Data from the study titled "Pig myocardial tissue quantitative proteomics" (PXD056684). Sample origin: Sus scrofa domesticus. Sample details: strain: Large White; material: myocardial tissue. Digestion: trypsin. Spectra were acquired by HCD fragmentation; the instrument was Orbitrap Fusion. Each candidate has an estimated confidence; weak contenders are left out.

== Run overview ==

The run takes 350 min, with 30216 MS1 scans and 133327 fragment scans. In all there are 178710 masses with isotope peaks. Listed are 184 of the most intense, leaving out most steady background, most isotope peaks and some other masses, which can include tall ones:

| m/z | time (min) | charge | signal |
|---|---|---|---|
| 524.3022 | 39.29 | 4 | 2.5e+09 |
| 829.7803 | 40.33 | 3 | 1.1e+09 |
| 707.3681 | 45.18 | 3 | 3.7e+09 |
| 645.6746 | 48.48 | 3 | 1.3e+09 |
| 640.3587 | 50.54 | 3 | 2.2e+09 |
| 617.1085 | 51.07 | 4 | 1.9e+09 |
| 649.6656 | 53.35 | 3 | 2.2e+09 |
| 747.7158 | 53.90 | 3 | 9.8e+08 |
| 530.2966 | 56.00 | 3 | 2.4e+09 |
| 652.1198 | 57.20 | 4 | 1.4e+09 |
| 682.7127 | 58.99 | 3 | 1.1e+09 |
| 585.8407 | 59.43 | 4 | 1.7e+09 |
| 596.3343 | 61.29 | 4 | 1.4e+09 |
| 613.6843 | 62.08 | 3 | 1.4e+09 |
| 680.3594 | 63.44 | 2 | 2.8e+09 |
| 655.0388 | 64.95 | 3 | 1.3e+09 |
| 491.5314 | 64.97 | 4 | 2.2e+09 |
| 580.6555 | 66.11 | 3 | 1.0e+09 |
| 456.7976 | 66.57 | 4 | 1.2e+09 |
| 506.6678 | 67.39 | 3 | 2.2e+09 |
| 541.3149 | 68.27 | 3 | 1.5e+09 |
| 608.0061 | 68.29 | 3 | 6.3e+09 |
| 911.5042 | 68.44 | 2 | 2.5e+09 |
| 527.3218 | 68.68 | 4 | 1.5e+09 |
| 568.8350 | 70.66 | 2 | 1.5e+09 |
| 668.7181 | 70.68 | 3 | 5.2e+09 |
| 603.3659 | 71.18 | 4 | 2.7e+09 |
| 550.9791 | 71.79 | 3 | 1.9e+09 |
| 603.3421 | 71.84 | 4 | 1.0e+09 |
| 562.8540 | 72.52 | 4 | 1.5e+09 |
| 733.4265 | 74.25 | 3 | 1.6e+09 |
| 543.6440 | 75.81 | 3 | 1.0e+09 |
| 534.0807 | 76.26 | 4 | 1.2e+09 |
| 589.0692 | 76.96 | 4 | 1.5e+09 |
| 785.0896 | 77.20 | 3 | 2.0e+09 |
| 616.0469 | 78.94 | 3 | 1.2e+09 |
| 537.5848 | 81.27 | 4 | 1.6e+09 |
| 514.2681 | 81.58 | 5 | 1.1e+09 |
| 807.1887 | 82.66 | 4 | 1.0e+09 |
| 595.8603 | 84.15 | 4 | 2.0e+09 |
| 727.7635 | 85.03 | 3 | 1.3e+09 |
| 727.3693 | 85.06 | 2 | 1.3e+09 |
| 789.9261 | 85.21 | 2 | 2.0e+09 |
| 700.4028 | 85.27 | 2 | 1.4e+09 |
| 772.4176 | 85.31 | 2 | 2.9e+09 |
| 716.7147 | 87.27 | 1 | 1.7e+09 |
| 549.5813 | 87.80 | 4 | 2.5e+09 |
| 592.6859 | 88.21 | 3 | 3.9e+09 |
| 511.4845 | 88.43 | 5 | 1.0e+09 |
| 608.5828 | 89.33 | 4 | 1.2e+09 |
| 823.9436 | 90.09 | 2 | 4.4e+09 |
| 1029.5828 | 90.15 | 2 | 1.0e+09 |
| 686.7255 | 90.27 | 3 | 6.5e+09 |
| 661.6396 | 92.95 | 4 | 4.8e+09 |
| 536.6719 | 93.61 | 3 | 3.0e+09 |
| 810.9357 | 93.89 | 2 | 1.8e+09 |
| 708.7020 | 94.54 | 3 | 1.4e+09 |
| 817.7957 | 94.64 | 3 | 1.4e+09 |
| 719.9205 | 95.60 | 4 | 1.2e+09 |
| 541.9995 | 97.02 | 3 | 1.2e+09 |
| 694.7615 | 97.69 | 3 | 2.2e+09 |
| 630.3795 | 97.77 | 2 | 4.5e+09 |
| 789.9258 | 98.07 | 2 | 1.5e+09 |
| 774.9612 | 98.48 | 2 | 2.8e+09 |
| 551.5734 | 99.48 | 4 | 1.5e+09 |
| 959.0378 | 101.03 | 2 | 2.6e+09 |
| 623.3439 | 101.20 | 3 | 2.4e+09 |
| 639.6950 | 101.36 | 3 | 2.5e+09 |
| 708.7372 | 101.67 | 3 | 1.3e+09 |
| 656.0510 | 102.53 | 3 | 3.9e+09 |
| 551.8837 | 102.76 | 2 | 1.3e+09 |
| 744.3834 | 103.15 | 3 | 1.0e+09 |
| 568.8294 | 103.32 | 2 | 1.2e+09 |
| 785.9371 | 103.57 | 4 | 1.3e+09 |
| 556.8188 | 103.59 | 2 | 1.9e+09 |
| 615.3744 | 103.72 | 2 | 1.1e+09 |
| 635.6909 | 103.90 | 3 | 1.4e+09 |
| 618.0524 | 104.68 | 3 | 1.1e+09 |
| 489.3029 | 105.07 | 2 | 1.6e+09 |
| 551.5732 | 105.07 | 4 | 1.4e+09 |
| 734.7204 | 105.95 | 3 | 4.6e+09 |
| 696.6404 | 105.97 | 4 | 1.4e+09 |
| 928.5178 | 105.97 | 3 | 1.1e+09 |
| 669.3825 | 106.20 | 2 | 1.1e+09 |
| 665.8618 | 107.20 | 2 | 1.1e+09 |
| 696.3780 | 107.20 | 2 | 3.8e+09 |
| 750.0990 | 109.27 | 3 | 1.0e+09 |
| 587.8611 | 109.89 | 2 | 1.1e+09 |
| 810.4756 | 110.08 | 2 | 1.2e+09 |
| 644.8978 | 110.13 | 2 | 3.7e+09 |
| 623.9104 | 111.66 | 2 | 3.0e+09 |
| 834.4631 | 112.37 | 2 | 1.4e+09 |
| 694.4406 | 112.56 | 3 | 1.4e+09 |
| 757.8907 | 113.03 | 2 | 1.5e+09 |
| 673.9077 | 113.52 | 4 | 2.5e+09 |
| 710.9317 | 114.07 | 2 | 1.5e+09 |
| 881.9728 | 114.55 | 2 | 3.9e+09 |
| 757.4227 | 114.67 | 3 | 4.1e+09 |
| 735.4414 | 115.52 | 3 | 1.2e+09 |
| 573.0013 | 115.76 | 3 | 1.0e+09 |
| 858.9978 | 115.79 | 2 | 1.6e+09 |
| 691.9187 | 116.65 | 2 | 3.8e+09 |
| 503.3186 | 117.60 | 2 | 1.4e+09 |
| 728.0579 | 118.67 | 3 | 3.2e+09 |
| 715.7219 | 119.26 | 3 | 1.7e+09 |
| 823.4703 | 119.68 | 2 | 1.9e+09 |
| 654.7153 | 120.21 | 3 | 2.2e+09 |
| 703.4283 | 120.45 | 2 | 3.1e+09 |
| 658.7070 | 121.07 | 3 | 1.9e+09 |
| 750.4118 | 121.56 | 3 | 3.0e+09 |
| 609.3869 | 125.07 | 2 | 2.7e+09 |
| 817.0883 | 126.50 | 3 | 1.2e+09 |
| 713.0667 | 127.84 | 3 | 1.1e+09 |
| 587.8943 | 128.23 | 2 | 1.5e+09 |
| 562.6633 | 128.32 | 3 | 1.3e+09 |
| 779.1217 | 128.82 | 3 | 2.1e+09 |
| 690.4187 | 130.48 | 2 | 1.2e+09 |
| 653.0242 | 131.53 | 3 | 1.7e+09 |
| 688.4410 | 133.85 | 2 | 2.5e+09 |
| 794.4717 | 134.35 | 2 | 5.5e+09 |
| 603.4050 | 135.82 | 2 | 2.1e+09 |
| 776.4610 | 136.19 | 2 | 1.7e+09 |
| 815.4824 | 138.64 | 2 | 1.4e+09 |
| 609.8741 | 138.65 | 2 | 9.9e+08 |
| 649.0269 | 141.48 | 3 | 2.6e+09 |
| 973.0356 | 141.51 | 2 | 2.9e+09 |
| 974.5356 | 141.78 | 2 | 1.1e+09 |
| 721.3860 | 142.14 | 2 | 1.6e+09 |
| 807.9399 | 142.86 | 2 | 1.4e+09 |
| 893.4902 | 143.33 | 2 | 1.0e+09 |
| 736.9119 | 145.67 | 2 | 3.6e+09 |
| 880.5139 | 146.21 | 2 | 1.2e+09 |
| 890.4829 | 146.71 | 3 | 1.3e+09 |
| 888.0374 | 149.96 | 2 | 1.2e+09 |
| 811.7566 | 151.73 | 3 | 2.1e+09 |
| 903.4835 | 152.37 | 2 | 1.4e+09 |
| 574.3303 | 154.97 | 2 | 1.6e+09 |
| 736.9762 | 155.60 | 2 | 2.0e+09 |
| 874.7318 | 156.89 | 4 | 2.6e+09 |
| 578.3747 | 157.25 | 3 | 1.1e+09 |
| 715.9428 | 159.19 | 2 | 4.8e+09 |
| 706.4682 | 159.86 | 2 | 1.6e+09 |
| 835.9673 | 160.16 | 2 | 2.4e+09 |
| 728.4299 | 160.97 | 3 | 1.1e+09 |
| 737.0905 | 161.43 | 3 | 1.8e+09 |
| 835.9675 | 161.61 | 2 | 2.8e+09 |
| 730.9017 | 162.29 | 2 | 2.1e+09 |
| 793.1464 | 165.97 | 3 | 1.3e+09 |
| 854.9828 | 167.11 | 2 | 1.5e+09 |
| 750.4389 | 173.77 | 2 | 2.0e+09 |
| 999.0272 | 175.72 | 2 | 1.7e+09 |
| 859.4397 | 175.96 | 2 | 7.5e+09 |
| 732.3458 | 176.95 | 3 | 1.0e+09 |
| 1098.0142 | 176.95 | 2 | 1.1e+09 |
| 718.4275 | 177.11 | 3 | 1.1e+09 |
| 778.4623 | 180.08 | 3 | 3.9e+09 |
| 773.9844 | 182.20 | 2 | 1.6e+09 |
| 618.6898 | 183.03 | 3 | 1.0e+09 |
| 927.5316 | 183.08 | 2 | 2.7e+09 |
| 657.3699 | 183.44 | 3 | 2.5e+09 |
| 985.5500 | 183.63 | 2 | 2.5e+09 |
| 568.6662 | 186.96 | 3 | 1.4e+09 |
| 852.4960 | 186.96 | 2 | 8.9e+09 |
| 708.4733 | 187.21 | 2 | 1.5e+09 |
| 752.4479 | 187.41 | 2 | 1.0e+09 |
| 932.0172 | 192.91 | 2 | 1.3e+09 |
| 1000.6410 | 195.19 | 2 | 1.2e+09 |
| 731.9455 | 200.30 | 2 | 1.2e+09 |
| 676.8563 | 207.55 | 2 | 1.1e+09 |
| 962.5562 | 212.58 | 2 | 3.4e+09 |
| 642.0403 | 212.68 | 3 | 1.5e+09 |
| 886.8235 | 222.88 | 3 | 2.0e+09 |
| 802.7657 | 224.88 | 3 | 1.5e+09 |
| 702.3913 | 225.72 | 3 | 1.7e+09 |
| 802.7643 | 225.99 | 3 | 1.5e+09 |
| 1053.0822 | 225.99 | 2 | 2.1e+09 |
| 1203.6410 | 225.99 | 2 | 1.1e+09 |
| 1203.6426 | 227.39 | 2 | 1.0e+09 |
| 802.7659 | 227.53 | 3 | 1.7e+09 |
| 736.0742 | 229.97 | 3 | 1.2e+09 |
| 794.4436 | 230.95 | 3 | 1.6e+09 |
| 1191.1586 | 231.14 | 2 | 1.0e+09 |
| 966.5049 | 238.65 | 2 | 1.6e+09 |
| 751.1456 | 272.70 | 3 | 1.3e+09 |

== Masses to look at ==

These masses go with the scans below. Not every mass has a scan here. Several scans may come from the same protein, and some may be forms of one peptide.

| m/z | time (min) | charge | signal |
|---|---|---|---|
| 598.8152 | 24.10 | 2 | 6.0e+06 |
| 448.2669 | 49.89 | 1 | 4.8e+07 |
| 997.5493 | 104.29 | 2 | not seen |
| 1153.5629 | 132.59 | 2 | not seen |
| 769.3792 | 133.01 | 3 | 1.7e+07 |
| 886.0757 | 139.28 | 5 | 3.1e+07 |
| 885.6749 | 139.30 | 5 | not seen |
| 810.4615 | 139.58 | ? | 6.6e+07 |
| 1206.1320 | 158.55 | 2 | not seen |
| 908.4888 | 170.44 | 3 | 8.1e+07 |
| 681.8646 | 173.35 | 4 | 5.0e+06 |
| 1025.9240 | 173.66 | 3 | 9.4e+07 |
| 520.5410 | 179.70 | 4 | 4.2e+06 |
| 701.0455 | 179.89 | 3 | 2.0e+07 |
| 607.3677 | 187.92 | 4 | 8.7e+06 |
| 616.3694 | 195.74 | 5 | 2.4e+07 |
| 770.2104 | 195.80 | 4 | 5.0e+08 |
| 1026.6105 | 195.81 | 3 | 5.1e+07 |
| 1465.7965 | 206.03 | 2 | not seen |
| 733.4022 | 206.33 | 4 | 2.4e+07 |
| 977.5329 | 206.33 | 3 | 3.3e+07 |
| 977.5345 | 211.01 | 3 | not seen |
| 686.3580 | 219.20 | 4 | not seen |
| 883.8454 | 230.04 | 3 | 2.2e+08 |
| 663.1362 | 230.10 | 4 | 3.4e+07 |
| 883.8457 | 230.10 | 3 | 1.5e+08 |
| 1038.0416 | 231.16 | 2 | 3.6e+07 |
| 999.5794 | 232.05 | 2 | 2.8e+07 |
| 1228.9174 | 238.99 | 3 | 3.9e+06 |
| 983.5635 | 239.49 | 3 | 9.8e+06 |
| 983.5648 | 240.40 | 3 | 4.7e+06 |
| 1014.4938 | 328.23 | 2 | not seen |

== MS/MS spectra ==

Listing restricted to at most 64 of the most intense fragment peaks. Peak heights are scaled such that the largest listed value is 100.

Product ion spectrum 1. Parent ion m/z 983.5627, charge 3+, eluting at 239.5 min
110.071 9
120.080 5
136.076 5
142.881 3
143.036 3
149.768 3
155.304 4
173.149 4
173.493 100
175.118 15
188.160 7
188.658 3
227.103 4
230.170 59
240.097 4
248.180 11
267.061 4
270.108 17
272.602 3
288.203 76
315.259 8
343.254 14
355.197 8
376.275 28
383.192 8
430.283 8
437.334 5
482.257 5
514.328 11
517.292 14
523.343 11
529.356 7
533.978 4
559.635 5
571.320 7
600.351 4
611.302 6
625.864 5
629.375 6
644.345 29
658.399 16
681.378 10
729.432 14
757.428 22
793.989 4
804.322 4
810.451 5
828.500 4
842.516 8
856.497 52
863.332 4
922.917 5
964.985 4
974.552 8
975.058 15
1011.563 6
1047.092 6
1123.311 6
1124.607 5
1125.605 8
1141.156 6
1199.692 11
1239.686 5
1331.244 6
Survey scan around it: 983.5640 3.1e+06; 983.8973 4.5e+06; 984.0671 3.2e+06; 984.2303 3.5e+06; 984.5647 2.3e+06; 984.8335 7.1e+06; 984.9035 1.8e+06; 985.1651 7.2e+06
Candidates:
1. (tmt)-AK(succ)DIVPGDIVEIAVGDK(tmt)VPADIR (0.40)
Source protein: Sarcoplasmic/endoplasmic reticulum calcium ATPase 2 (ATP2A2, P11607), if the peptide is right
Marked peaks: 288.203: y2, 230.170: whole tag, 856.497: b5, 644.345: b3, 757.428: b4, 270.108: internal PGD, 175.118: y1, 729.432: a4, 1199.692: y9, 514.328: y7^2, 383.192: internal PGDI, 1125.605: b8, 571.320: y5, 1047.092: y18^2, 1331.244: b21^2, 611.302: internal PGDIVE, 482.257: internal PGDIV, 600.351: y9^2, 828.500: a5

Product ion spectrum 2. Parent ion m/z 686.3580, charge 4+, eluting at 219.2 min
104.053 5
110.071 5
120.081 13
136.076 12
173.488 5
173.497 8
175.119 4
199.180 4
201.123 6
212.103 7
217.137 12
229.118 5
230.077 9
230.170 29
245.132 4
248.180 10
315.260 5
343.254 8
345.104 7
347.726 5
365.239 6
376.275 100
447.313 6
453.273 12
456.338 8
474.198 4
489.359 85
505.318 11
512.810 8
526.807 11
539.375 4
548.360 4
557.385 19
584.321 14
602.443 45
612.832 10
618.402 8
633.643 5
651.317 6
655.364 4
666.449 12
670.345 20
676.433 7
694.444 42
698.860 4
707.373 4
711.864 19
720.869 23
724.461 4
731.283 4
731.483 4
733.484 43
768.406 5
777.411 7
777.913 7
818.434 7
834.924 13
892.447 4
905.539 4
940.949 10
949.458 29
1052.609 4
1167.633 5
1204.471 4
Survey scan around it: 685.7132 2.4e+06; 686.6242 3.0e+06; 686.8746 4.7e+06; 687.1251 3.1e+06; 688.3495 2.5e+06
Candidates:
1. (tmt)-LGDTNERAMRMADFWLTEK(tmt) (0.90)
Source protein: Large ribosomal subunit protein bL17m (MRPL17, A0A8D1NJE7)
Marked peaks: 376.275: y1, 230.170: whole tag, 584.321: y7^2, 120.081: imm(F), 453.273: y5^2, 526.807: y6^2, 505.318: y2, 343.254: b1, 315.260: a1, 1167.633: y7, 104.053: imm(M), 1052.609: y6, 905.539: y5

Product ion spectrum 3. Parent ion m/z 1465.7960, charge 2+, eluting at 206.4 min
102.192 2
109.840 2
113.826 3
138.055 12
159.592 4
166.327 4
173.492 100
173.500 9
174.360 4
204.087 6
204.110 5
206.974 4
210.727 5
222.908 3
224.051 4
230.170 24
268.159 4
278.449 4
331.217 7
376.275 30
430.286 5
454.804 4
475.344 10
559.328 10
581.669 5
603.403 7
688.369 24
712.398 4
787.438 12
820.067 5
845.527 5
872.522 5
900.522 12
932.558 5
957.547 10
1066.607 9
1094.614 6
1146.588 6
Candidates:
1. (tmt)-TVEEVLGHFGVNESTGLSLEQVK(tmt) (0.99)
Source protein: Sarcoplasmic/endoplasmic reticulum calcium ATPase 2 (ATP2A2, P11607)
Marked peaks: 376.275: y1, 688.369: b4, 230.170: whole tag, 900.522: b6, 787.438: b5, 559.328: b3, 475.344: y2, 957.547: b7, 603.403: y3, 331.217: b1, 932.558: y6, 845.527: y5, 872.522: a6, 430.286: b2

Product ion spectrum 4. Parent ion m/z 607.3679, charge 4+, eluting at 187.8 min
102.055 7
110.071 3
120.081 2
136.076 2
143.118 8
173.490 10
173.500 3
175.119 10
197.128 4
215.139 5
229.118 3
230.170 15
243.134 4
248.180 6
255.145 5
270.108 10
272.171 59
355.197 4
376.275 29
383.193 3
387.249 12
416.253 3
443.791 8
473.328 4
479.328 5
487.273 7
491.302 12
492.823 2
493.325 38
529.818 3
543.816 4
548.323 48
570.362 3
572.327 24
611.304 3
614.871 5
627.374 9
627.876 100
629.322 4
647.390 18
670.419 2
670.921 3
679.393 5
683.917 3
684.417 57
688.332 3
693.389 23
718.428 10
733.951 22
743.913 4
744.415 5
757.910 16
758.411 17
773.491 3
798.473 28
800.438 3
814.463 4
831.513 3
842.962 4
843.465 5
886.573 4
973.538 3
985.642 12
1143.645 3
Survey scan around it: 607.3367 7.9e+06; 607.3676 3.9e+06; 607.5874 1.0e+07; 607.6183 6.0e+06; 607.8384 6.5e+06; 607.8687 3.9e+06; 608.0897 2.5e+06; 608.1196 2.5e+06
Candidates:
1. (tmt)-AK(tmt)DIVPGDIVEIAVGDK(tmt) (0.99)
Source protein: Sarcoplasmic/endoplasmic reticulum calcium ATPase 2 (ATP2A2, P11607)
Marked peaks: 627.876: b8^2, 684.417: b9^2, 548.323: y3, 493.325: b5^2, 376.275: y1, 798.473: b11^2, 733.951: b10^2, 647.390: y4, 230.170: whole tag, 491.302: y2, 387.249: b3^2, 985.642: b5, 718.428: y5, 270.108: internal PGD, 443.791: b4^2, 102.055: imm(E), 215.139: internal EI-28, 243.134: internal EI, 197.128: internal VP, 886.573: b4, 229.118: internal DI, 831.513: y6, 773.491: b3, 611.304: internal PGDIVE, 383.193: internal PGDI, 570.362: b7^2

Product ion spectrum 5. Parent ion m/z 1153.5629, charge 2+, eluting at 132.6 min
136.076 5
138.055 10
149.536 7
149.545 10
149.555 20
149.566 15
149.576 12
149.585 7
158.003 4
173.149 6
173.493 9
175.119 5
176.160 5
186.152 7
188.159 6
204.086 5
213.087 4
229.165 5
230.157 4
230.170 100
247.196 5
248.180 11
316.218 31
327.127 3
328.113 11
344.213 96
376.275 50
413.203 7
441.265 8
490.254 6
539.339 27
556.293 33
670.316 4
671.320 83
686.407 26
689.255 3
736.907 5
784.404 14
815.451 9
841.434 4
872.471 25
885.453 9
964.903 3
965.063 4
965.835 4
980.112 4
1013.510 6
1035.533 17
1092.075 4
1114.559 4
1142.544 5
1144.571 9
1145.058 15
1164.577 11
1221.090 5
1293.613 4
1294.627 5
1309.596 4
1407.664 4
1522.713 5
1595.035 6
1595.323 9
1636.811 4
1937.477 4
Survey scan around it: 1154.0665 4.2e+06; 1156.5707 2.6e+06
Candidates:
1. (tmt)-NPDDITQEEYGEFYK(tmt) (0.99)
Source protein: Heat shock protein 90 alpha family class B member 1 (HSP90AB1, A0A4X1V548)
Marked peaks: 230.170: whole tag, 344.213: b1, 671.320: b4, 376.275: y1, 556.293: b3, 316.218: a1, 539.339: y2, 686.407: y3, 872.471: y5, 1035.533: y6, 1145.058: p-17^2, 784.404: b5, 328.113: internal PDD, 1164.577: y7, 815.451: y4, 885.453: b6, 441.265: b2, 1013.510: b7, 1522.713: y10, 1294.627: y8 isotope, 1142.544: b8, 136.076: imm(Y), 1293.613: y8, 1114.559: a8, 213.087: internal PD

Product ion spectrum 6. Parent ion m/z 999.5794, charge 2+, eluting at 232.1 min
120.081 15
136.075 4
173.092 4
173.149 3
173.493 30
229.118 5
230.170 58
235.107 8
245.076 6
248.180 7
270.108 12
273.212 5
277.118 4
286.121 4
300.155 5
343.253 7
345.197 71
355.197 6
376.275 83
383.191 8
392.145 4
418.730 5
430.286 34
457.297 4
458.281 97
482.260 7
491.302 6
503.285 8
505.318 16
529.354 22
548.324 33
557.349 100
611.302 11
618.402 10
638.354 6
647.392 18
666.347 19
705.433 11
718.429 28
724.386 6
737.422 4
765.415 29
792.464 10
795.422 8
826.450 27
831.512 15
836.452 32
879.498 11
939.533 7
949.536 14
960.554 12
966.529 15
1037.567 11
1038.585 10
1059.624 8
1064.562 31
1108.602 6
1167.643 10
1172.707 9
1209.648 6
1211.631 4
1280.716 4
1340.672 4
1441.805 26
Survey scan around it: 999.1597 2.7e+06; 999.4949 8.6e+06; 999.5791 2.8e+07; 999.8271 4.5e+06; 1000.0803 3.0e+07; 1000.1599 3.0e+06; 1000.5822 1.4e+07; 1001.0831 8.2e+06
Relative to scan 4, the neutral mass is about 428.30 Da lighter. Recurring here: that scan's y1, y2, y3, y4, y5 and y6. Moved by the same mass: that scan's b3 to 345.197 (b1 here), b4 to 458.281 (b2 here), b5 to 557.349 (b3 here).
Candidates:
1. (tmt)-DIVPGDIVEIAVGDK(tmt) (0.99)
Source protein: Sarcoplasmic/endoplasmic reticulum calcium ATPase 2 (ATP2A2, P11607)
Marked peaks: 557.349: b3, 458.281: b2, 376.275: y1, 345.197: b1, 230.170: whole tag, 430.286: a2, 548.324: y3, 718.429: y5, 826.450: b6, 1441.805: y12, 529.354: a3, 647.392: y4, 831.512: y6, 270.108: internal PGD, 960.554: y7, 611.302: internal PGDIVE, 1167.643: b9, 1172.707: y9, 383.191: internal PGDI, 1059.624: y8, 482.260: internal PGDIV, 939.533: b7, 491.302: y2, 229.118: internal DI

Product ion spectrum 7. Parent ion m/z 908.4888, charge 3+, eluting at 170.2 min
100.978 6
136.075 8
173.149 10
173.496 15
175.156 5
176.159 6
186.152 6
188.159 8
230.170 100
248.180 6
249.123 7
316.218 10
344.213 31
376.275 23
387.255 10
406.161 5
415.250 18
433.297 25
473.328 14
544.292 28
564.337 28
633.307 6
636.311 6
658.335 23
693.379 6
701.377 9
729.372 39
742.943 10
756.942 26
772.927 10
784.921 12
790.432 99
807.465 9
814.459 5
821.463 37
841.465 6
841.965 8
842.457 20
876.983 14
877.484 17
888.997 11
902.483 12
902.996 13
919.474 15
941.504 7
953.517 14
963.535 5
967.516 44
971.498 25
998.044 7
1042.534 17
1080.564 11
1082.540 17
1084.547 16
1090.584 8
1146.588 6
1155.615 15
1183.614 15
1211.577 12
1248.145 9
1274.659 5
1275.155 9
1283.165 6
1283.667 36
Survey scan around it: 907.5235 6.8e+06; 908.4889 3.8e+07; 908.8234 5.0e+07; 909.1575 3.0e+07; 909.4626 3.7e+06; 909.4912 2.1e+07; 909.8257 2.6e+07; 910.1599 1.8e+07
Candidates:
1. (tmt)-NAENAIEALK(tmt)EYEPEMGK(tmt) (0.99)
Source protein: Sarcoplasmic/endoplasmic reticulum calcium ATPase 2 (ATP2A2, P11607) (or a close relative)
Marked peaks: 230.170: whole tag, 790.432: y5, 967.516: b13^2, 729.372: b5, 821.463: b11^2, 344.213: b1, 544.292: b3, 564.337: y3, 756.942: b10^2, 433.297: y2, 971.498: b7, 376.275: y1, 658.335: b4, 842.457: b6, 415.250: b2, 1082.540: y7, 877.484: y11^2 isotope, 1042.534: b8, 1155.615: b9, 919.474: y6, 876.983: y11^2, 902.996: b12^2, 902.483: p-18^3, 1211.577: y8, 784.921: y9^2, 1080.564: b15^2, 316.218: a1, 387.255: a2, 701.377: a5, 136.075: imm(Y), 841.965: y10^2 isotope, 1090.584: y15^2, 998.044: y13^2, 941.504: y12^2, 841.465: y10^2, 693.379: y4, 1146.588: y16-17^2, 814.459: a6

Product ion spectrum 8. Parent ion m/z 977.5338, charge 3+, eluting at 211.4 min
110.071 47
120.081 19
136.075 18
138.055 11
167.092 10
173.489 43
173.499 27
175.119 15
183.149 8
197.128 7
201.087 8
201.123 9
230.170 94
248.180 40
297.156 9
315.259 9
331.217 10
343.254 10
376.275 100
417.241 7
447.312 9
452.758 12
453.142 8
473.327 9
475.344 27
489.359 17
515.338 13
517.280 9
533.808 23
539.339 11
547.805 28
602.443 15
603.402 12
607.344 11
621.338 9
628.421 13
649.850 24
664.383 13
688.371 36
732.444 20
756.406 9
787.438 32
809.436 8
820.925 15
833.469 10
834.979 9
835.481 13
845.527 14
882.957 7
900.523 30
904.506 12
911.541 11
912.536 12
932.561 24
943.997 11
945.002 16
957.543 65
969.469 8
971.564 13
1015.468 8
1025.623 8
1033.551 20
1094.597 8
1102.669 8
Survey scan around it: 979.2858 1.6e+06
Same neutral mass as scan 3, in a different charge state, but 5 min later. Shared peaks include that scan's b5, b6, b7, y1, y2, y3, y5 and y6.
Candidates:
1. (tmt)-TVEEVLGHFGVNESTGLSLEQVK(tmt) (0.99)
Source protein: Sarcoplasmic/endoplasmic reticulum calcium ATPase 2 (ATP2A2, P11607)
Marked peaks: 376.275: y1, 230.170: whole tag, 957.543: b7, 110.071: imm(H), 688.371: b4, 787.438: b5, 900.523: b6, 547.805: b8^2, 475.344: y2, 932.561: y6, 649.850: b10^2, 732.444: y4, 120.081: imm(F), 820.925: b13^2, 845.527: y5, 603.402: y3, 331.217: b1, 756.406: b12^2, 621.338: b9^2, 201.123: internal LS, 1102.669: y8, 1094.597: b8

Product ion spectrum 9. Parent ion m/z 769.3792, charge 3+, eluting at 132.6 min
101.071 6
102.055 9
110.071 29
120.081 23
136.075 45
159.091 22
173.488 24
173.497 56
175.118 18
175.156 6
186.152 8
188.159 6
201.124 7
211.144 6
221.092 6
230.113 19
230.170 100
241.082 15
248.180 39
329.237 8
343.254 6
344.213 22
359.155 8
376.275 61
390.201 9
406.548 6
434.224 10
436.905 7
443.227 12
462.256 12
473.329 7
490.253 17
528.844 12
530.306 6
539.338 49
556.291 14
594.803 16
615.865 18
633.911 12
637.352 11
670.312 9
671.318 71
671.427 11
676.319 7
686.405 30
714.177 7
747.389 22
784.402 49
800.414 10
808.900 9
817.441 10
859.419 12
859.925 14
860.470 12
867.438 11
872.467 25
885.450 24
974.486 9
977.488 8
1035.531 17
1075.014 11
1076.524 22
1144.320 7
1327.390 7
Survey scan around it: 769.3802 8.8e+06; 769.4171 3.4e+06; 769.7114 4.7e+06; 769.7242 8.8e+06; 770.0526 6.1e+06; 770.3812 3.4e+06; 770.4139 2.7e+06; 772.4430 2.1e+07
The same neutral mass as scan 5, at another charge and at about the same time. Recurring here: that scan's b4, b5, b6, y1, y2, y3, y5 and y6.
Candidates:
1. (tmt)-NPDDITQEEYGEFYK(tmt) (0.99)
Source protein: Heat shock protein 90 alpha family class B member 1 (HSP90AB1, A0A4X1V548)
Marked peaks: 230.170: whole tag, 671.318: b4, 376.275: y1, 784.402: b5, 539.338: y2, 136.075: imm(Y), 686.405: y3, 872.467: y5, 885.450: b6, 120.081: imm(F), 344.213: b1, 1035.531: y6, 556.291: b3, 867.438: b6-18, 102.055: imm(E), 359.155: internal TQE, 101.071: imm(Q)

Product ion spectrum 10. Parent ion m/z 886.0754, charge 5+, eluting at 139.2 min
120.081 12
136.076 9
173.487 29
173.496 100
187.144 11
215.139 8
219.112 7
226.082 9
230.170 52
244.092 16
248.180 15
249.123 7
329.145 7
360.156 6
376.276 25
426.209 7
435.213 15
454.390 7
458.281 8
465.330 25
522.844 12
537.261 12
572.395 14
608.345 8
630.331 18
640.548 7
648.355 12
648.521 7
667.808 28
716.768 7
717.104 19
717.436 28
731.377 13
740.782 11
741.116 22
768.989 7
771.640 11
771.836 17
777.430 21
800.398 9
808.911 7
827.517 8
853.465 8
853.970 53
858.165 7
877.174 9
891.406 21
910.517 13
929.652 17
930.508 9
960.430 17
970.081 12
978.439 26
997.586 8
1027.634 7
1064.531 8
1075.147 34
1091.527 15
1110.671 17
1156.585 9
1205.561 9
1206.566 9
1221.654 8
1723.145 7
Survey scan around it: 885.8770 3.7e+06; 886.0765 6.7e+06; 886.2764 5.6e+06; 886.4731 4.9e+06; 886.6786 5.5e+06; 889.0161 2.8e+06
Candidates:
1. (tmt)-VEGDTC(cam)SLNEFTITGSTYAPIGEVHK(tmt)DDK(tmt)PVK(tmt) picked at isotope +2 (0.99)
Source protein: Sarcoplasmic/endoplasmic reticulum calcium ATPase 2 (ATP2A2, P11607)
Marked peaks: 230.170: whole tag, 1075.147: y13^2, 717.436: y13^3 isotope, 978.439: b7, 376.276: y1, 465.330: y4^2, 741.116: y14^3 isotope, 891.406: b6, 717.104: y13^3, 630.331: b4, 1110.671: y14^2, 960.430: b7-18, 929.652: y4, 1091.527: b8, 572.395: y3, 731.377: b5, 910.517: y19^3, 522.844: y5^2, 970.081: y11^2, 120.081: imm(F), 740.782: y14^3, 136.076: imm(Y), 1206.566: b9 isotope, 1205.561: b9, 827.517: y8^2, 458.281: b2

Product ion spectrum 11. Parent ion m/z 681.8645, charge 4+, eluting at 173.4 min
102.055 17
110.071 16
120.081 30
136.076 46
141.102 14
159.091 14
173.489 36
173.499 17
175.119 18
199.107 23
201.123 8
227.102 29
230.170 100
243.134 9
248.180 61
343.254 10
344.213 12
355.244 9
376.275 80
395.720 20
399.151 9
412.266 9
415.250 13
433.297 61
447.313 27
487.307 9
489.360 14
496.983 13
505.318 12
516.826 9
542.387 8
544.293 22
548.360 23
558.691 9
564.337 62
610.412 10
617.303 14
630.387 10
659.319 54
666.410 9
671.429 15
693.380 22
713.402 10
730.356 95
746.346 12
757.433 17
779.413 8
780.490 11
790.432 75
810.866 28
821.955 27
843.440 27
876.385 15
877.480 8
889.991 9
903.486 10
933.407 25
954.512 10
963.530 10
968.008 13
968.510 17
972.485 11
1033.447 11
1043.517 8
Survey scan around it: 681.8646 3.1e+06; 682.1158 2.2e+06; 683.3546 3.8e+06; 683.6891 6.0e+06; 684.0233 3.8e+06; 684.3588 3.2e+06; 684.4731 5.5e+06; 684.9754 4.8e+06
Against scan 7, the neutral mass is about 0.98 Da heavier. The peaks in common include that scan's b1, b2, b3, y1, y2, y3, y4 and y5. Shifted by that mass: that scan's b4 to 659.319, b5 to 730.356, b6 to 843.440, b7 to 972.485, b8 to 1043.517.
Candidates:
1. (tmt)-NAEN(deam)AIEALK(tmt)EYEPEMGK(tmt) (0.99)
Source protein: Sarcoplasmic/endoplasmic reticulum calcium ATPase 2 (ATP2A2, P11607) (or a close relative)
Marked peaks: 230.170: whole tag, 730.356: b5, 376.275: y1, 790.432: y5, 564.337: y3, 433.297: y2, 659.319: b4, 136.076: imm(Y), 227.102: internal EP, 821.955: b11^2, 843.440: b6, 199.107: internal EP-28, 693.380: y4, 544.293: b3, 395.720: y5^2, 968.510: b13^2 isotope, 102.055: imm(E), 757.433: b10^2, 671.429: internal EALK(tmt), 968.008: b13^2, 415.250: b2, 344.213: b1, 972.485: b7, 903.486: b12^2, 487.307: internal K(tmt)E, 243.134: internal IE, 1043.517: b8, 542.387: internal ALK(tmt), 779.413: internal K(tmt)EYE

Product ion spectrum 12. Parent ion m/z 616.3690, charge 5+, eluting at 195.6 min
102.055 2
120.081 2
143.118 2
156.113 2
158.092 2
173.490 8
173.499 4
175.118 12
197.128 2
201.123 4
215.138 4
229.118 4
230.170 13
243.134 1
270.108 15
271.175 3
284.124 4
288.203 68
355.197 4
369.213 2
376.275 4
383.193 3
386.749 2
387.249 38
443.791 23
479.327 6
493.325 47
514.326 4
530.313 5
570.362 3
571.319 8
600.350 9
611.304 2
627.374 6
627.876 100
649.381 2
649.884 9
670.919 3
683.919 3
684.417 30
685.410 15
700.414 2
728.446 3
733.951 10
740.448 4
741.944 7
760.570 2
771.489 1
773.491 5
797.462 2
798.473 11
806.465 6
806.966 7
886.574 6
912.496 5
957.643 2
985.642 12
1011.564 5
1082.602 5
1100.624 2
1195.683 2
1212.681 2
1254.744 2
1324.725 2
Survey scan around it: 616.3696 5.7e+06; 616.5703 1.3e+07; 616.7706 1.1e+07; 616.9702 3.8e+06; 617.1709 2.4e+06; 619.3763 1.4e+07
Against scan 4, this peptide measures about 651.37 Da heavier. Recurring here: that scan's b4^2, b5, b5^2, b7^2, b8^2, b9^2, b10^2 and b11^2.
Candidates:
1. (tmt)-AK(tmt)DIVPGDIVEIAVGDK(tmt)VPADIR (0.99)
Source protein: Sarcoplasmic/endoplasmic reticulum calcium ATPase 2 (ATP2A2, P11607)
Marked peaks: 627.876: b8^2, 288.203: y2, 493.325: b5^2, 387.249: b3^2, 684.417: b9^2, 443.791: b4^2, 270.108: internal PGD, 230.170: whole tag, 175.118: y1, 985.642: b5, 798.473: b11^2, 733.951: b10^2, 600.350: y9^2, 649.884: y10^2, 571.319: y5, 806.966: y13^2 isotope, 741.944: y12^2, 806.465: y13^2, 886.574: b4, 530.313: internal GDK(tmt), 773.491: b3, 229.118: internal DI, 215.138: internal EI-28, 514.326: y7^2, 201.123: internal DI-28, 284.124: internal PAD, 383.193: internal PGDI, 271.175: y2-17, 570.362: b7^2, 102.055: imm(E), 611.304: internal PGDIVE, 197.128: internal VP, 1254.744: b8, 957.643: a5, 797.462: y13-18^2, 158.092: y1-17, 243.134: internal EI

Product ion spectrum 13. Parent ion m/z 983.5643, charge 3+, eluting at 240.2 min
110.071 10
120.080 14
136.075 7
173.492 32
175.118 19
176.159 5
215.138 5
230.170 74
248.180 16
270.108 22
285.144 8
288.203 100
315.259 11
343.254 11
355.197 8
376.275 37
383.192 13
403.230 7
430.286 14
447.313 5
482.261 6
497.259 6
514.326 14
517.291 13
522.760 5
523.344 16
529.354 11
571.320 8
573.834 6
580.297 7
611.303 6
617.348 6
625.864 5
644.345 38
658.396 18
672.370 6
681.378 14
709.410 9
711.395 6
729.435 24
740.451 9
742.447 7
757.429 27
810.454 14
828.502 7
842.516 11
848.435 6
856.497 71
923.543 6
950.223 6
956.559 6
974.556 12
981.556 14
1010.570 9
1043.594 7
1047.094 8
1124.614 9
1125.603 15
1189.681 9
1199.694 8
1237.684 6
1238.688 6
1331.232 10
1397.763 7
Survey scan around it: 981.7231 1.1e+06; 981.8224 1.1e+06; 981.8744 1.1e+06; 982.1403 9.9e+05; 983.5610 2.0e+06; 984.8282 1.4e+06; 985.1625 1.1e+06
Against scan 12, this peptide measures about 129.14 Da lighter. Recurring here: scan 12's y1, y2, y5 and y7^2. Moved by the same mass: that scan's b3 to 644.345, b4 to 757.429, b5 to 856.497, b8 to 1125.603.
Candidates:
1. (tmt)-AK(succ)DIVPGDIVEIAVGDK(tmt)VPADIR (0.90)
Source protein: Sarcoplasmic/endoplasmic reticulum calcium ATPase 2 (ATP2A2, P11607)
Marked peaks: 288.203: y2, 230.170: whole tag, 856.497: b5, 644.345: b3, 757.429: b4, 729.435: a4, 270.108: internal PGD, 175.118: y1, 1125.603: b8, 514.326: y7^2, 383.192: internal PGDI, 1331.232: b21^2, 1189.681: b18^2, 1010.570: b7, 1047.094: y18^2, 1199.694: y9, 571.320: y5, 403.230: y3, 828.502: a5, 1238.688: b9, 482.261: internal PGDIV, 611.303: internal PGDIVE

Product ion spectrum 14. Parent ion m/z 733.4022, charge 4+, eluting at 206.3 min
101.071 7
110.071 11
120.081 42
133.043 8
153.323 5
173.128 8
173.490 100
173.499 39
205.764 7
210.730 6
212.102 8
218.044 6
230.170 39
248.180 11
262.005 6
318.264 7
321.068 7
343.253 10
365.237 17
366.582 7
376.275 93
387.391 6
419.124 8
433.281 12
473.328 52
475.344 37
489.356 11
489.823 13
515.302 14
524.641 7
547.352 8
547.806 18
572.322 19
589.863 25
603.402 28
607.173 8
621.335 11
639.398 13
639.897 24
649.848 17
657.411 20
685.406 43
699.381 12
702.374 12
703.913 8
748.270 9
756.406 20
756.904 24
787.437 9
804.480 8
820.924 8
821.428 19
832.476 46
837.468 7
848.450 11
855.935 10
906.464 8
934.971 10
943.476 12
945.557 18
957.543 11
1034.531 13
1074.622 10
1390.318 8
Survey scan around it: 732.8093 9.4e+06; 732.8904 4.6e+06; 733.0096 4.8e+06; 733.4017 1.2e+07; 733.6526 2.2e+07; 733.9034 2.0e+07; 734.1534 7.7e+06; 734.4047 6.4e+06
Same neutral mass as scan 8, at another charge, but 5 min earlier. The peaks in common include that scan's b8^2, b9^2, b10^2, b12^2, b13^2, y1, y2 and y3.
Candidates:
1. (tmt)-TVEEVLGHFGVNESTGLSLEQVK(tmt) (0.99)
Source protein: Sarcoplasmic/endoplasmic reticulum calcium ATPase 2 (ATP2A2, P11607)
Marked peaks: 376.275: y1, 120.081: imm(F), 230.170: whole tag, 475.344: y2, 603.402: y3, 756.904: b12^2 isotope, 756.406: b12^2, 547.806: b8^2, 649.848: b10^2, 1034.531: b18-18^2, 699.381: b11^2, 943.476: b16^2, 957.543: b7, 621.335: b9^2, 110.071: imm(H), 934.971: b16-17^2, 855.935: b14-17^2, 787.437: b5, 906.464: b15-17^2, 820.924: b13^2, 101.071: imm(Q)

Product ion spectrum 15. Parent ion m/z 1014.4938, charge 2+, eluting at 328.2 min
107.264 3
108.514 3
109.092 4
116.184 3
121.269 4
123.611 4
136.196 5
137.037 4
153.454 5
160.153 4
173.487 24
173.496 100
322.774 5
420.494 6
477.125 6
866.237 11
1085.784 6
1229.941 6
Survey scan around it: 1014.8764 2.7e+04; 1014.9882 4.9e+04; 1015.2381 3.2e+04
Candidates: unassigned

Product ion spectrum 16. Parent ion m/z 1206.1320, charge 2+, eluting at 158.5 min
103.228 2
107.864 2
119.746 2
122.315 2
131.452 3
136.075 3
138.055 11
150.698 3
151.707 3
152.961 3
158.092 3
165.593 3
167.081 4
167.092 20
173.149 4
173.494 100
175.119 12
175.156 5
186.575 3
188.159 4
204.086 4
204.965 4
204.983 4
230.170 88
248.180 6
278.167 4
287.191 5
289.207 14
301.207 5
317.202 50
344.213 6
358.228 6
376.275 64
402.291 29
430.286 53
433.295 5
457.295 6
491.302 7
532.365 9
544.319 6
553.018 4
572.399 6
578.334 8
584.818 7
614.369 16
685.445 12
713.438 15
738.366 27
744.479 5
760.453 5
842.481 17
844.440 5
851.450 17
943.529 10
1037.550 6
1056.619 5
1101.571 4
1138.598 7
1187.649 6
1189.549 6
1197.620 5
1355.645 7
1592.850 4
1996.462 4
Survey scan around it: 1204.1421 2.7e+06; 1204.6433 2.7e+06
Candidates:
1. (tmt)-SLPSVETLGC(cam)TSVIC(cam)SDK(tmt) (0.99)
Source protein: Sarcoplasmic/endoplasmic reticulum calcium ATPase 2 (ATP2A2, P11607) (or a close relative)
Marked peaks: 230.170: whole tag, 376.275: y1, 430.286: b2, 317.202: b1, 402.291: a2, 738.366: y4, 842.481: b6, 851.450: y5, 614.369: b4, 713.438: b5, 289.207: a1, 685.445: a5, 943.529: b7, 578.334: y3, 491.302: y2, 1355.645: y10, 1138.598: y8, 1037.550: y7, 1197.620: p-17^2, 1056.619: b8

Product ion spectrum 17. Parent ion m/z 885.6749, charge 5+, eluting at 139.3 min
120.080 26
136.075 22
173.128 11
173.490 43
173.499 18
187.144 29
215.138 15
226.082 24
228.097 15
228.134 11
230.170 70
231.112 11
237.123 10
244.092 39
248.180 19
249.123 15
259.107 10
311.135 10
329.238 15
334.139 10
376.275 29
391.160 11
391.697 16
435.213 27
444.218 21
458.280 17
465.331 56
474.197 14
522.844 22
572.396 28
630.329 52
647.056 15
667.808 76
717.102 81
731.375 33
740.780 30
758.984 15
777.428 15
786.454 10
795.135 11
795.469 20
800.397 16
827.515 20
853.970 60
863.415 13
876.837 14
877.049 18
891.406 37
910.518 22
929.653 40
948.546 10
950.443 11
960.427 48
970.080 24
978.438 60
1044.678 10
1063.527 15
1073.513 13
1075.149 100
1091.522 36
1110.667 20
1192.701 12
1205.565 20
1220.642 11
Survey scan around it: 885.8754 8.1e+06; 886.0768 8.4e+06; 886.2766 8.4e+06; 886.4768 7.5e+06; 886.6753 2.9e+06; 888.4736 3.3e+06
Candidates:
1. (tmt)-VEGDTC(cam)SLNEFTITGSTYAPIGEVHK(tmt)DDK(tmt)PVK(tmt) (0.99)
Source protein: Sarcoplasmic/endoplasmic reticulum calcium ATPase 2 (ATP2A2, P11607)
Marked peaks: 1075.149: y13^2, 717.102: y13^3, 230.170: whole tag, 978.438: b7, 465.331: y4^2, 630.329: b4, 960.427: b7-18, 929.653: y4, 244.092: internal NE, 891.406: b6, 1091.522: b8, 731.375: b5, 740.780: y14^3, 187.144: internal TI-28, 376.275: y1, 572.396: y3, 120.080: imm(F), 226.082: internal NE-18, 970.080: y11^2, 522.844: y5^2, 910.518: y19^3, 136.075: imm(Y), 795.469: y15^3 isotope, 1110.667: y14^2, 827.515: y8^2, 1205.565: b9, 877.049: y9^2, 458.280: b2, 758.984: y7^2, 647.056: y11^3, 215.138: internal TI, 249.123: internal FT, 1063.527: a8, 329.238: b1, 876.837: y18^3, 1073.513: b8-18, 863.415: a6, 795.135: y15^3, 228.134: internal LN, 950.443: a7, 391.160: internal NEF, 231.112: internal FT-18, 1044.678: y5

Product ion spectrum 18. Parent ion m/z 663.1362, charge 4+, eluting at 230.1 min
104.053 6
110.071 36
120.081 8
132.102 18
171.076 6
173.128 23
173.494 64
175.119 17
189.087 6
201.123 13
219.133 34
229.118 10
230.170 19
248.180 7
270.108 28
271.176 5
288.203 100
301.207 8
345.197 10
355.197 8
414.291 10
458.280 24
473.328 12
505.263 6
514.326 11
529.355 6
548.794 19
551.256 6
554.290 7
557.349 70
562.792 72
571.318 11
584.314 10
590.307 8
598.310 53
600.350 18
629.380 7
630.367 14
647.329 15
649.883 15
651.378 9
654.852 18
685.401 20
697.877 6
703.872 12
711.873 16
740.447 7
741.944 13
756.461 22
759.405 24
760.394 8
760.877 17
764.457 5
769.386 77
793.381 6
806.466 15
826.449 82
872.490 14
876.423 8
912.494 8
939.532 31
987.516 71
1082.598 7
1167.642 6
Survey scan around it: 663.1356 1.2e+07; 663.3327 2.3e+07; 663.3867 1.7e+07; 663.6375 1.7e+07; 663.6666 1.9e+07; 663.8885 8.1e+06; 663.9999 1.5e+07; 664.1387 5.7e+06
Compared with scan 12, the neutral mass is about 428.29 Da lighter. Shared peaks include that scan's y1, y2, y5, y7^2, y9^2, y10^2, y12^2 and y13^2. Shifted by that mass: scan 12's b3 to 345.197 (b1 here), b4 to 458.280 (b2 here), b5 to 557.349 (b3 here), b8 to 826.449 (b6 here).
Candidates:
1. (tmt)-DIVPGDIVEIAVGDK(tmt)VPADIR (0.99)
Source protein: Sarcoplasmic/endoplasmic reticulum calcium ATPase 2 (ATP2A2, P11607)
Marked peaks: 288.203: y2, 826.449: b6, 557.349: b3, 939.532: b7, 270.108: internal PGD, 458.280: b2, 685.401: y11^2, 230.170: whole tag, 600.350: y9^2, 175.119: y1, 649.883: y10^2, 806.466: y13^2, 741.944: y12^2, 571.318: y5, 514.326: y7^2, 345.197: b1, 629.380: internal VGDK(tmt), 554.290: y5-17, 1167.642: b9, 529.355: a3, 271.176: y2-17
Apparently also in the isolation window: (tmt)-AISEELDHALNDMTSI/3 at m/z 663.33, with 132.102: y1, 219.133: y2, 414.291: b2, 630.367: b4, 759.405: b5, 872.490: b6, 987.516: b7

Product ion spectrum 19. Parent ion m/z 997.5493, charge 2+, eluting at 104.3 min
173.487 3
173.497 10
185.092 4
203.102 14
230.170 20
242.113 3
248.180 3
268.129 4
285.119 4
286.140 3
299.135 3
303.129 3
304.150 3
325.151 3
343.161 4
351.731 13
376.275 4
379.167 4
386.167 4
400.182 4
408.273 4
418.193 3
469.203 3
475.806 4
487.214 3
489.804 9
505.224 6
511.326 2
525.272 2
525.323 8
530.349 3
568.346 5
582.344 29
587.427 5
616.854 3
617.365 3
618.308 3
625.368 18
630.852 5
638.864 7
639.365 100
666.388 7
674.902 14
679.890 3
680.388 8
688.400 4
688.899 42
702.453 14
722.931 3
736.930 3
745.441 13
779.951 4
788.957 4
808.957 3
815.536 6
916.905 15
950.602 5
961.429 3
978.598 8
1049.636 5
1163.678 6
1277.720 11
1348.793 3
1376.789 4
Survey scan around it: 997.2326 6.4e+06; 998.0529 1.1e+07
Candidates:
1. (tmt)-K(tmt)DDESNLVEEK(tmt) picked at isotope +1 (0.35)
2. (tmt)-K(tmt)DDESN(deam)LVEEK(tmt) (0.05)
The 1 Da shift has two readings: isotope or deamidation.
Source protein: MAP/microtubule affinity-regulating kinase 3 (MARK3, A0A8D1D1Q2), if the peptide is right
Marked peaks (first sequence): 230.170: whole tag, 702.453: b2, 587.427: b1, 376.275: y1

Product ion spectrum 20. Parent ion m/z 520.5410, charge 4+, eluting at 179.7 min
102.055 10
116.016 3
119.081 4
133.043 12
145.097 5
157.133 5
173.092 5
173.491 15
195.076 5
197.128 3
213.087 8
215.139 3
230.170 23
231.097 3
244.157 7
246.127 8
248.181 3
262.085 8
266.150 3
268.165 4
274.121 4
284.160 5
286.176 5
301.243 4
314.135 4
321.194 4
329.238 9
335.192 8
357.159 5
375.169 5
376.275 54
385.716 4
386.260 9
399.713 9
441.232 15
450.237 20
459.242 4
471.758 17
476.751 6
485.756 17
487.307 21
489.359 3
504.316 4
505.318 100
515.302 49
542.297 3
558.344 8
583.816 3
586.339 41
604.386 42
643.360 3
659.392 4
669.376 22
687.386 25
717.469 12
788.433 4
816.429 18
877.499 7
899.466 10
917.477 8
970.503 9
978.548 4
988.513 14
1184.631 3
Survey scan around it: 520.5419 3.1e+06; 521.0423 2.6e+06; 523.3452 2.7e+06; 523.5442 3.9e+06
Candidates:
1. (tmt)-VGEATETALTC(cam)LVEK(tmt) (0.99)
Source protein: Sarcoplasmic/endoplasmic reticulum calcium ATPase 2 (ATP2A2, P11607) (or a close relative)
Marked peaks: 505.318: y2, 376.275: y1, 515.302: b3, 604.386: y3, 586.339: b4, 687.386: b5, 230.170: whole tag, 669.376: b5-18, 487.307: a3, 816.429: b6, 988.513: b8, 717.469: y4, 133.043: imm(C(cam)), 102.055: imm(E), 899.466: b7-18, 386.260: b2, 970.503: b8-18, 329.238: b1, 558.344: a4, 262.085: internal TC(cam), 917.477: b7, 246.127: internal C(cam)L-28, 213.087: internal TE-18, 877.499: y5, 244.157: y2-18^2, 375.169: internal LTC(cam), 145.097: internal AT-28, 286.176: internal TAL, 357.159: internal LTC(cam)-18, 173.092: internal AT, 788.433: a6, 659.392: a5, 978.548: y6, 274.121: internal C(cam)L, 268.165: internal TAL-18, 301.243: a1, 215.139: internal LT, 197.128: internal LT-18, 231.097: internal TE, 1184.631: b10-18

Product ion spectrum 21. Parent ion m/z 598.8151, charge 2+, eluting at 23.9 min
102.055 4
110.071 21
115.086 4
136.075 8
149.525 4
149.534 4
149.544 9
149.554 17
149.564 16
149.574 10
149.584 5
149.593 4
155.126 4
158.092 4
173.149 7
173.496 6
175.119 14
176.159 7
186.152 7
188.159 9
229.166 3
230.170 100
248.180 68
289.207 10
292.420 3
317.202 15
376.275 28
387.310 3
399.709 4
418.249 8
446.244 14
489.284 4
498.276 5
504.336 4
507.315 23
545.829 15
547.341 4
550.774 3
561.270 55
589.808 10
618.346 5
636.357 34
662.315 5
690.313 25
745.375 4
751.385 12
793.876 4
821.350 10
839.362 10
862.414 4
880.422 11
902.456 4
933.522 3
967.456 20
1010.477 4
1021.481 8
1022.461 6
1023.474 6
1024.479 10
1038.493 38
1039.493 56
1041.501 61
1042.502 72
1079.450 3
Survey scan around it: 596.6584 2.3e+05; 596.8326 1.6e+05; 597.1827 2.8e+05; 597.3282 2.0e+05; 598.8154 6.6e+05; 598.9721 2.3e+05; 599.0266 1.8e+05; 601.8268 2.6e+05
Candidates:
1. (tmt)-SEDQHPVR (0.95)
Source protein: Protein transport protein sec16 (A0A4X1U6G3)
Marked peaks: 230.170: whole tag, 561.270: b3, 636.357: y5, 110.071: imm(H), 317.202: b1, 446.244: b2, 175.119: y1, 751.385: y6, 880.422: y7, 589.808: p-18^2, 289.207: a1, 418.249: a2, 102.055: imm(E), 158.092: y1-17, 862.414: y7-18

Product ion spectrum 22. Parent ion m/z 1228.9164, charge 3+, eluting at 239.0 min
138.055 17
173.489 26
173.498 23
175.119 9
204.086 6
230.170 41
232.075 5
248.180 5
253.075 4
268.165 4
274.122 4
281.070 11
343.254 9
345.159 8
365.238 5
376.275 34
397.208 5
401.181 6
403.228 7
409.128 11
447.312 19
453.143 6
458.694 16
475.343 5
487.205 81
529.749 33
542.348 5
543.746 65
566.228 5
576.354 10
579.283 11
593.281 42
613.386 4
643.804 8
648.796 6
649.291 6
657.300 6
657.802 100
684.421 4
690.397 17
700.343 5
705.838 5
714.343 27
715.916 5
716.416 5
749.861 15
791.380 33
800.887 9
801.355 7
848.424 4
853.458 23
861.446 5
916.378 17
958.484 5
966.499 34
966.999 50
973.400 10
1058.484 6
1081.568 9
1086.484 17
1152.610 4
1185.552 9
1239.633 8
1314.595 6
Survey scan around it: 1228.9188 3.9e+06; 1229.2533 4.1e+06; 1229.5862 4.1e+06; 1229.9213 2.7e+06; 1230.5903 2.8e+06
Candidates:
1. (tmt)-C(cam)HQ(-nh3)YDGLVELATIC(cam)ALC(cam)NDSALDYNEAK(tmt) (0.70)
Source protein: Sarcoplasmic/endoplasmic reticulum calcium ATPase 2 (ATP2A2, P11607), if the peptide is right
Marked peaks: 657.802: b9^2, 487.205: b6^2, 543.746: b7^2, 593.281: b8^2, 230.170: whole tag, 376.275: y1, 791.380: b12-18^2, 714.343: b10^2, 853.458: y5, 447.312: y2, 916.378: b5, 690.397: y4, 1086.484: b7, 458.694: b5^2, 749.861: b11^2, 576.354: y3, 973.400: b6, 1185.552: b8, 1081.568: y7, 345.159: internal IC(cam)A, 1239.633: y9, 801.355: b4, 401.181: b4^2, 1314.595: b9, 649.291: b9-17^2, 648.796: b9-18^2, 1058.484: a7, 232.075: internal C(cam)A, 274.122: internal IC(cam), 1152.610: y8

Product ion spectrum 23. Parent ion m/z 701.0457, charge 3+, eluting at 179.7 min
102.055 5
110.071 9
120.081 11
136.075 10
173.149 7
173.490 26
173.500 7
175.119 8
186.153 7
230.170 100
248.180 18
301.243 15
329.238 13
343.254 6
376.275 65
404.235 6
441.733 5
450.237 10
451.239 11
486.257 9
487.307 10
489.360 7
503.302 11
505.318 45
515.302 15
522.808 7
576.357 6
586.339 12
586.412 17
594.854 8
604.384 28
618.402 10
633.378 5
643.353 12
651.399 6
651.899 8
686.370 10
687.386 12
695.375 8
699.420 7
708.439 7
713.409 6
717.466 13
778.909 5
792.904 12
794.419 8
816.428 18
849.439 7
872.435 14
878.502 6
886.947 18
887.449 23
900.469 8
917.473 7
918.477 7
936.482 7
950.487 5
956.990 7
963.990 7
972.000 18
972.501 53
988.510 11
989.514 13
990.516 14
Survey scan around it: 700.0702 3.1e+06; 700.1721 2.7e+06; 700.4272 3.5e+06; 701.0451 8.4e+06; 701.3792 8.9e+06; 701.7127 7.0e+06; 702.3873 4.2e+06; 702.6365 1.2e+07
Candidates: unassigned

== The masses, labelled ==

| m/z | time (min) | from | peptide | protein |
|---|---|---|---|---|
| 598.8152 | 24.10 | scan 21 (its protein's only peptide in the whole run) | (tmt)-SEDQHPVR | Protein transport protein sec16 (A0A4X1U6G3) (rests on one peptide) |
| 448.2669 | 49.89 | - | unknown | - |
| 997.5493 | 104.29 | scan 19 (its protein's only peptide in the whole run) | (tmt)-K(tmt)DDESNLVEEK(tmt) picked at isotope +1 (only a guess) | MARK3, if the peptide is right (rests on one peptide) |
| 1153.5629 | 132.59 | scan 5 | (tmt)-NPDDITQEEYGEFYK(tmt) | HSP90AB1 |
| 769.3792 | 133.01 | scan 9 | (tmt)-NPDDITQEEYGEFYK(tmt) | HSP90AB1 |
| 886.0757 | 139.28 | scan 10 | (tmt)-VEGDTC(cam)SLNEFTITGSTYAPIGEVHK(tmt)DDK(tmt)PVK(tmt) picked at isotope +2 | ATP2A2 |
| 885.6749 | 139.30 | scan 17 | (tmt)-VEGDTC(cam)SLNEFTITGSTYAPIGEVHK(tmt)DDK(tmt)PVK(tmt) | ATP2A2 |
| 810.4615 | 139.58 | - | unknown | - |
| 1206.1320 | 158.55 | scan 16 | (tmt)-SLPSVETLGC(cam)TSVIC(cam)SDK(tmt) | ATP2A2 (or a close relative) |
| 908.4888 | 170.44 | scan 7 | (tmt)-NAENAIEALK(tmt)EYEPEMGK(tmt) | ATP2A2 (or a close relative) |
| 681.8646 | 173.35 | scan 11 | (tmt)-NAEN(deam)AIEALK(tmt)EYEPEMGK(tmt) | ATP2A2 (or a close relative) |
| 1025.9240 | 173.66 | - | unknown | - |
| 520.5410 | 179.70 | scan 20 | (tmt)-VGEATETALTC(cam)LVEK(tmt) | ATP2A2 (or a close relative) |
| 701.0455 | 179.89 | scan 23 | unknown | - |
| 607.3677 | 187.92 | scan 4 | (tmt)-AK(tmt)DIVPGDIVEIAVGDK(tmt) | ATP2A2 |
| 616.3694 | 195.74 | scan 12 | (tmt)-AK(tmt)DIVPGDIVEIAVGDK(tmt)VPADIR | ATP2A2 |
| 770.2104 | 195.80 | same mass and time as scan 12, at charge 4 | (tmt)-AK(tmt)DIVPGDIVEIAVGDK(tmt)VPADIR | ATP2A2 |
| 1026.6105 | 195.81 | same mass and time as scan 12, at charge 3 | (tmt)-AK(tmt)DIVPGDIVEIAVGDK(tmt)VPADIR | ATP2A2 |
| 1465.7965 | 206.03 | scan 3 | (tmt)-TVEEVLGHFGVNESTGLSLEQVK(tmt) | ATP2A2 |
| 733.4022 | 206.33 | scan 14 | (tmt)-TVEEVLGHFGVNESTGLSLEQVK(tmt) | ATP2A2 |
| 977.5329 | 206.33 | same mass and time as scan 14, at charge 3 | (tmt)-TVEEVLGHFGVNESTGLSLEQVK(tmt) | ATP2A2 |
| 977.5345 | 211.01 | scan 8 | (tmt)-TVEEVLGHFGVNESTGLSLEQVK(tmt) | ATP2A2 |
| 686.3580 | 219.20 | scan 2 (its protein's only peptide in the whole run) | (tmt)-LGDTNERAMRMADFWLTEK(tmt) | MRPL17 (rests on one peptide) |
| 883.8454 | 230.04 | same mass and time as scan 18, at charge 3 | (tmt)-DIVPGDIVEIAVGDK(tmt)VPADIR | ATP2A2 |
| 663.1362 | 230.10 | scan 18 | (tmt)-DIVPGDIVEIAVGDK(tmt)VPADIR | ATP2A2 |
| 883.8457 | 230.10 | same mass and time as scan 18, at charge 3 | (tmt)-DIVPGDIVEIAVGDK(tmt)VPADIR | ATP2A2 |
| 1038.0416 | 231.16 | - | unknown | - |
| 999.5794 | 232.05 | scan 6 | (tmt)-DIVPGDIVEIAVGDK(tmt) | ATP2A2 |
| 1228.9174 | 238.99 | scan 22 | (tmt)-C(cam)HQ(-nh3)YDGLVELATIC(cam)ALC(cam)NDSALDYNEAK(tmt) (uncertain) | ATP2A2, if the peptide is right |
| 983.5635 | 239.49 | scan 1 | (tmt)-AK(succ)DIVPGDIVEIAVGDK(tmt)VPADIR (only a guess) | ATP2A2, if the peptide is right |
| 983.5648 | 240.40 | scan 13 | (tmt)-AK(succ)DIVPGDIVEIAVGDK(tmt)VPADIR | ATP2A2 |
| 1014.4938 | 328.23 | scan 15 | unknown | - |

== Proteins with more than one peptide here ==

- Scans 3, 4, 6, 7, 8, 10, 11, 12, 13, 14, 16, 17, 18 and 20: 9 peptides of Sarcoplasmic/endoplasmic reticulum calcium ATPase 2 (ATP2A2, P11607). These scans cover residues 8-30, 111-128, 142-164, 335-352, 372-403 and 437-451 of its 1042 residues. 3 of the peptides could also come from a close relative. Scans 1 and 22 may belong here too.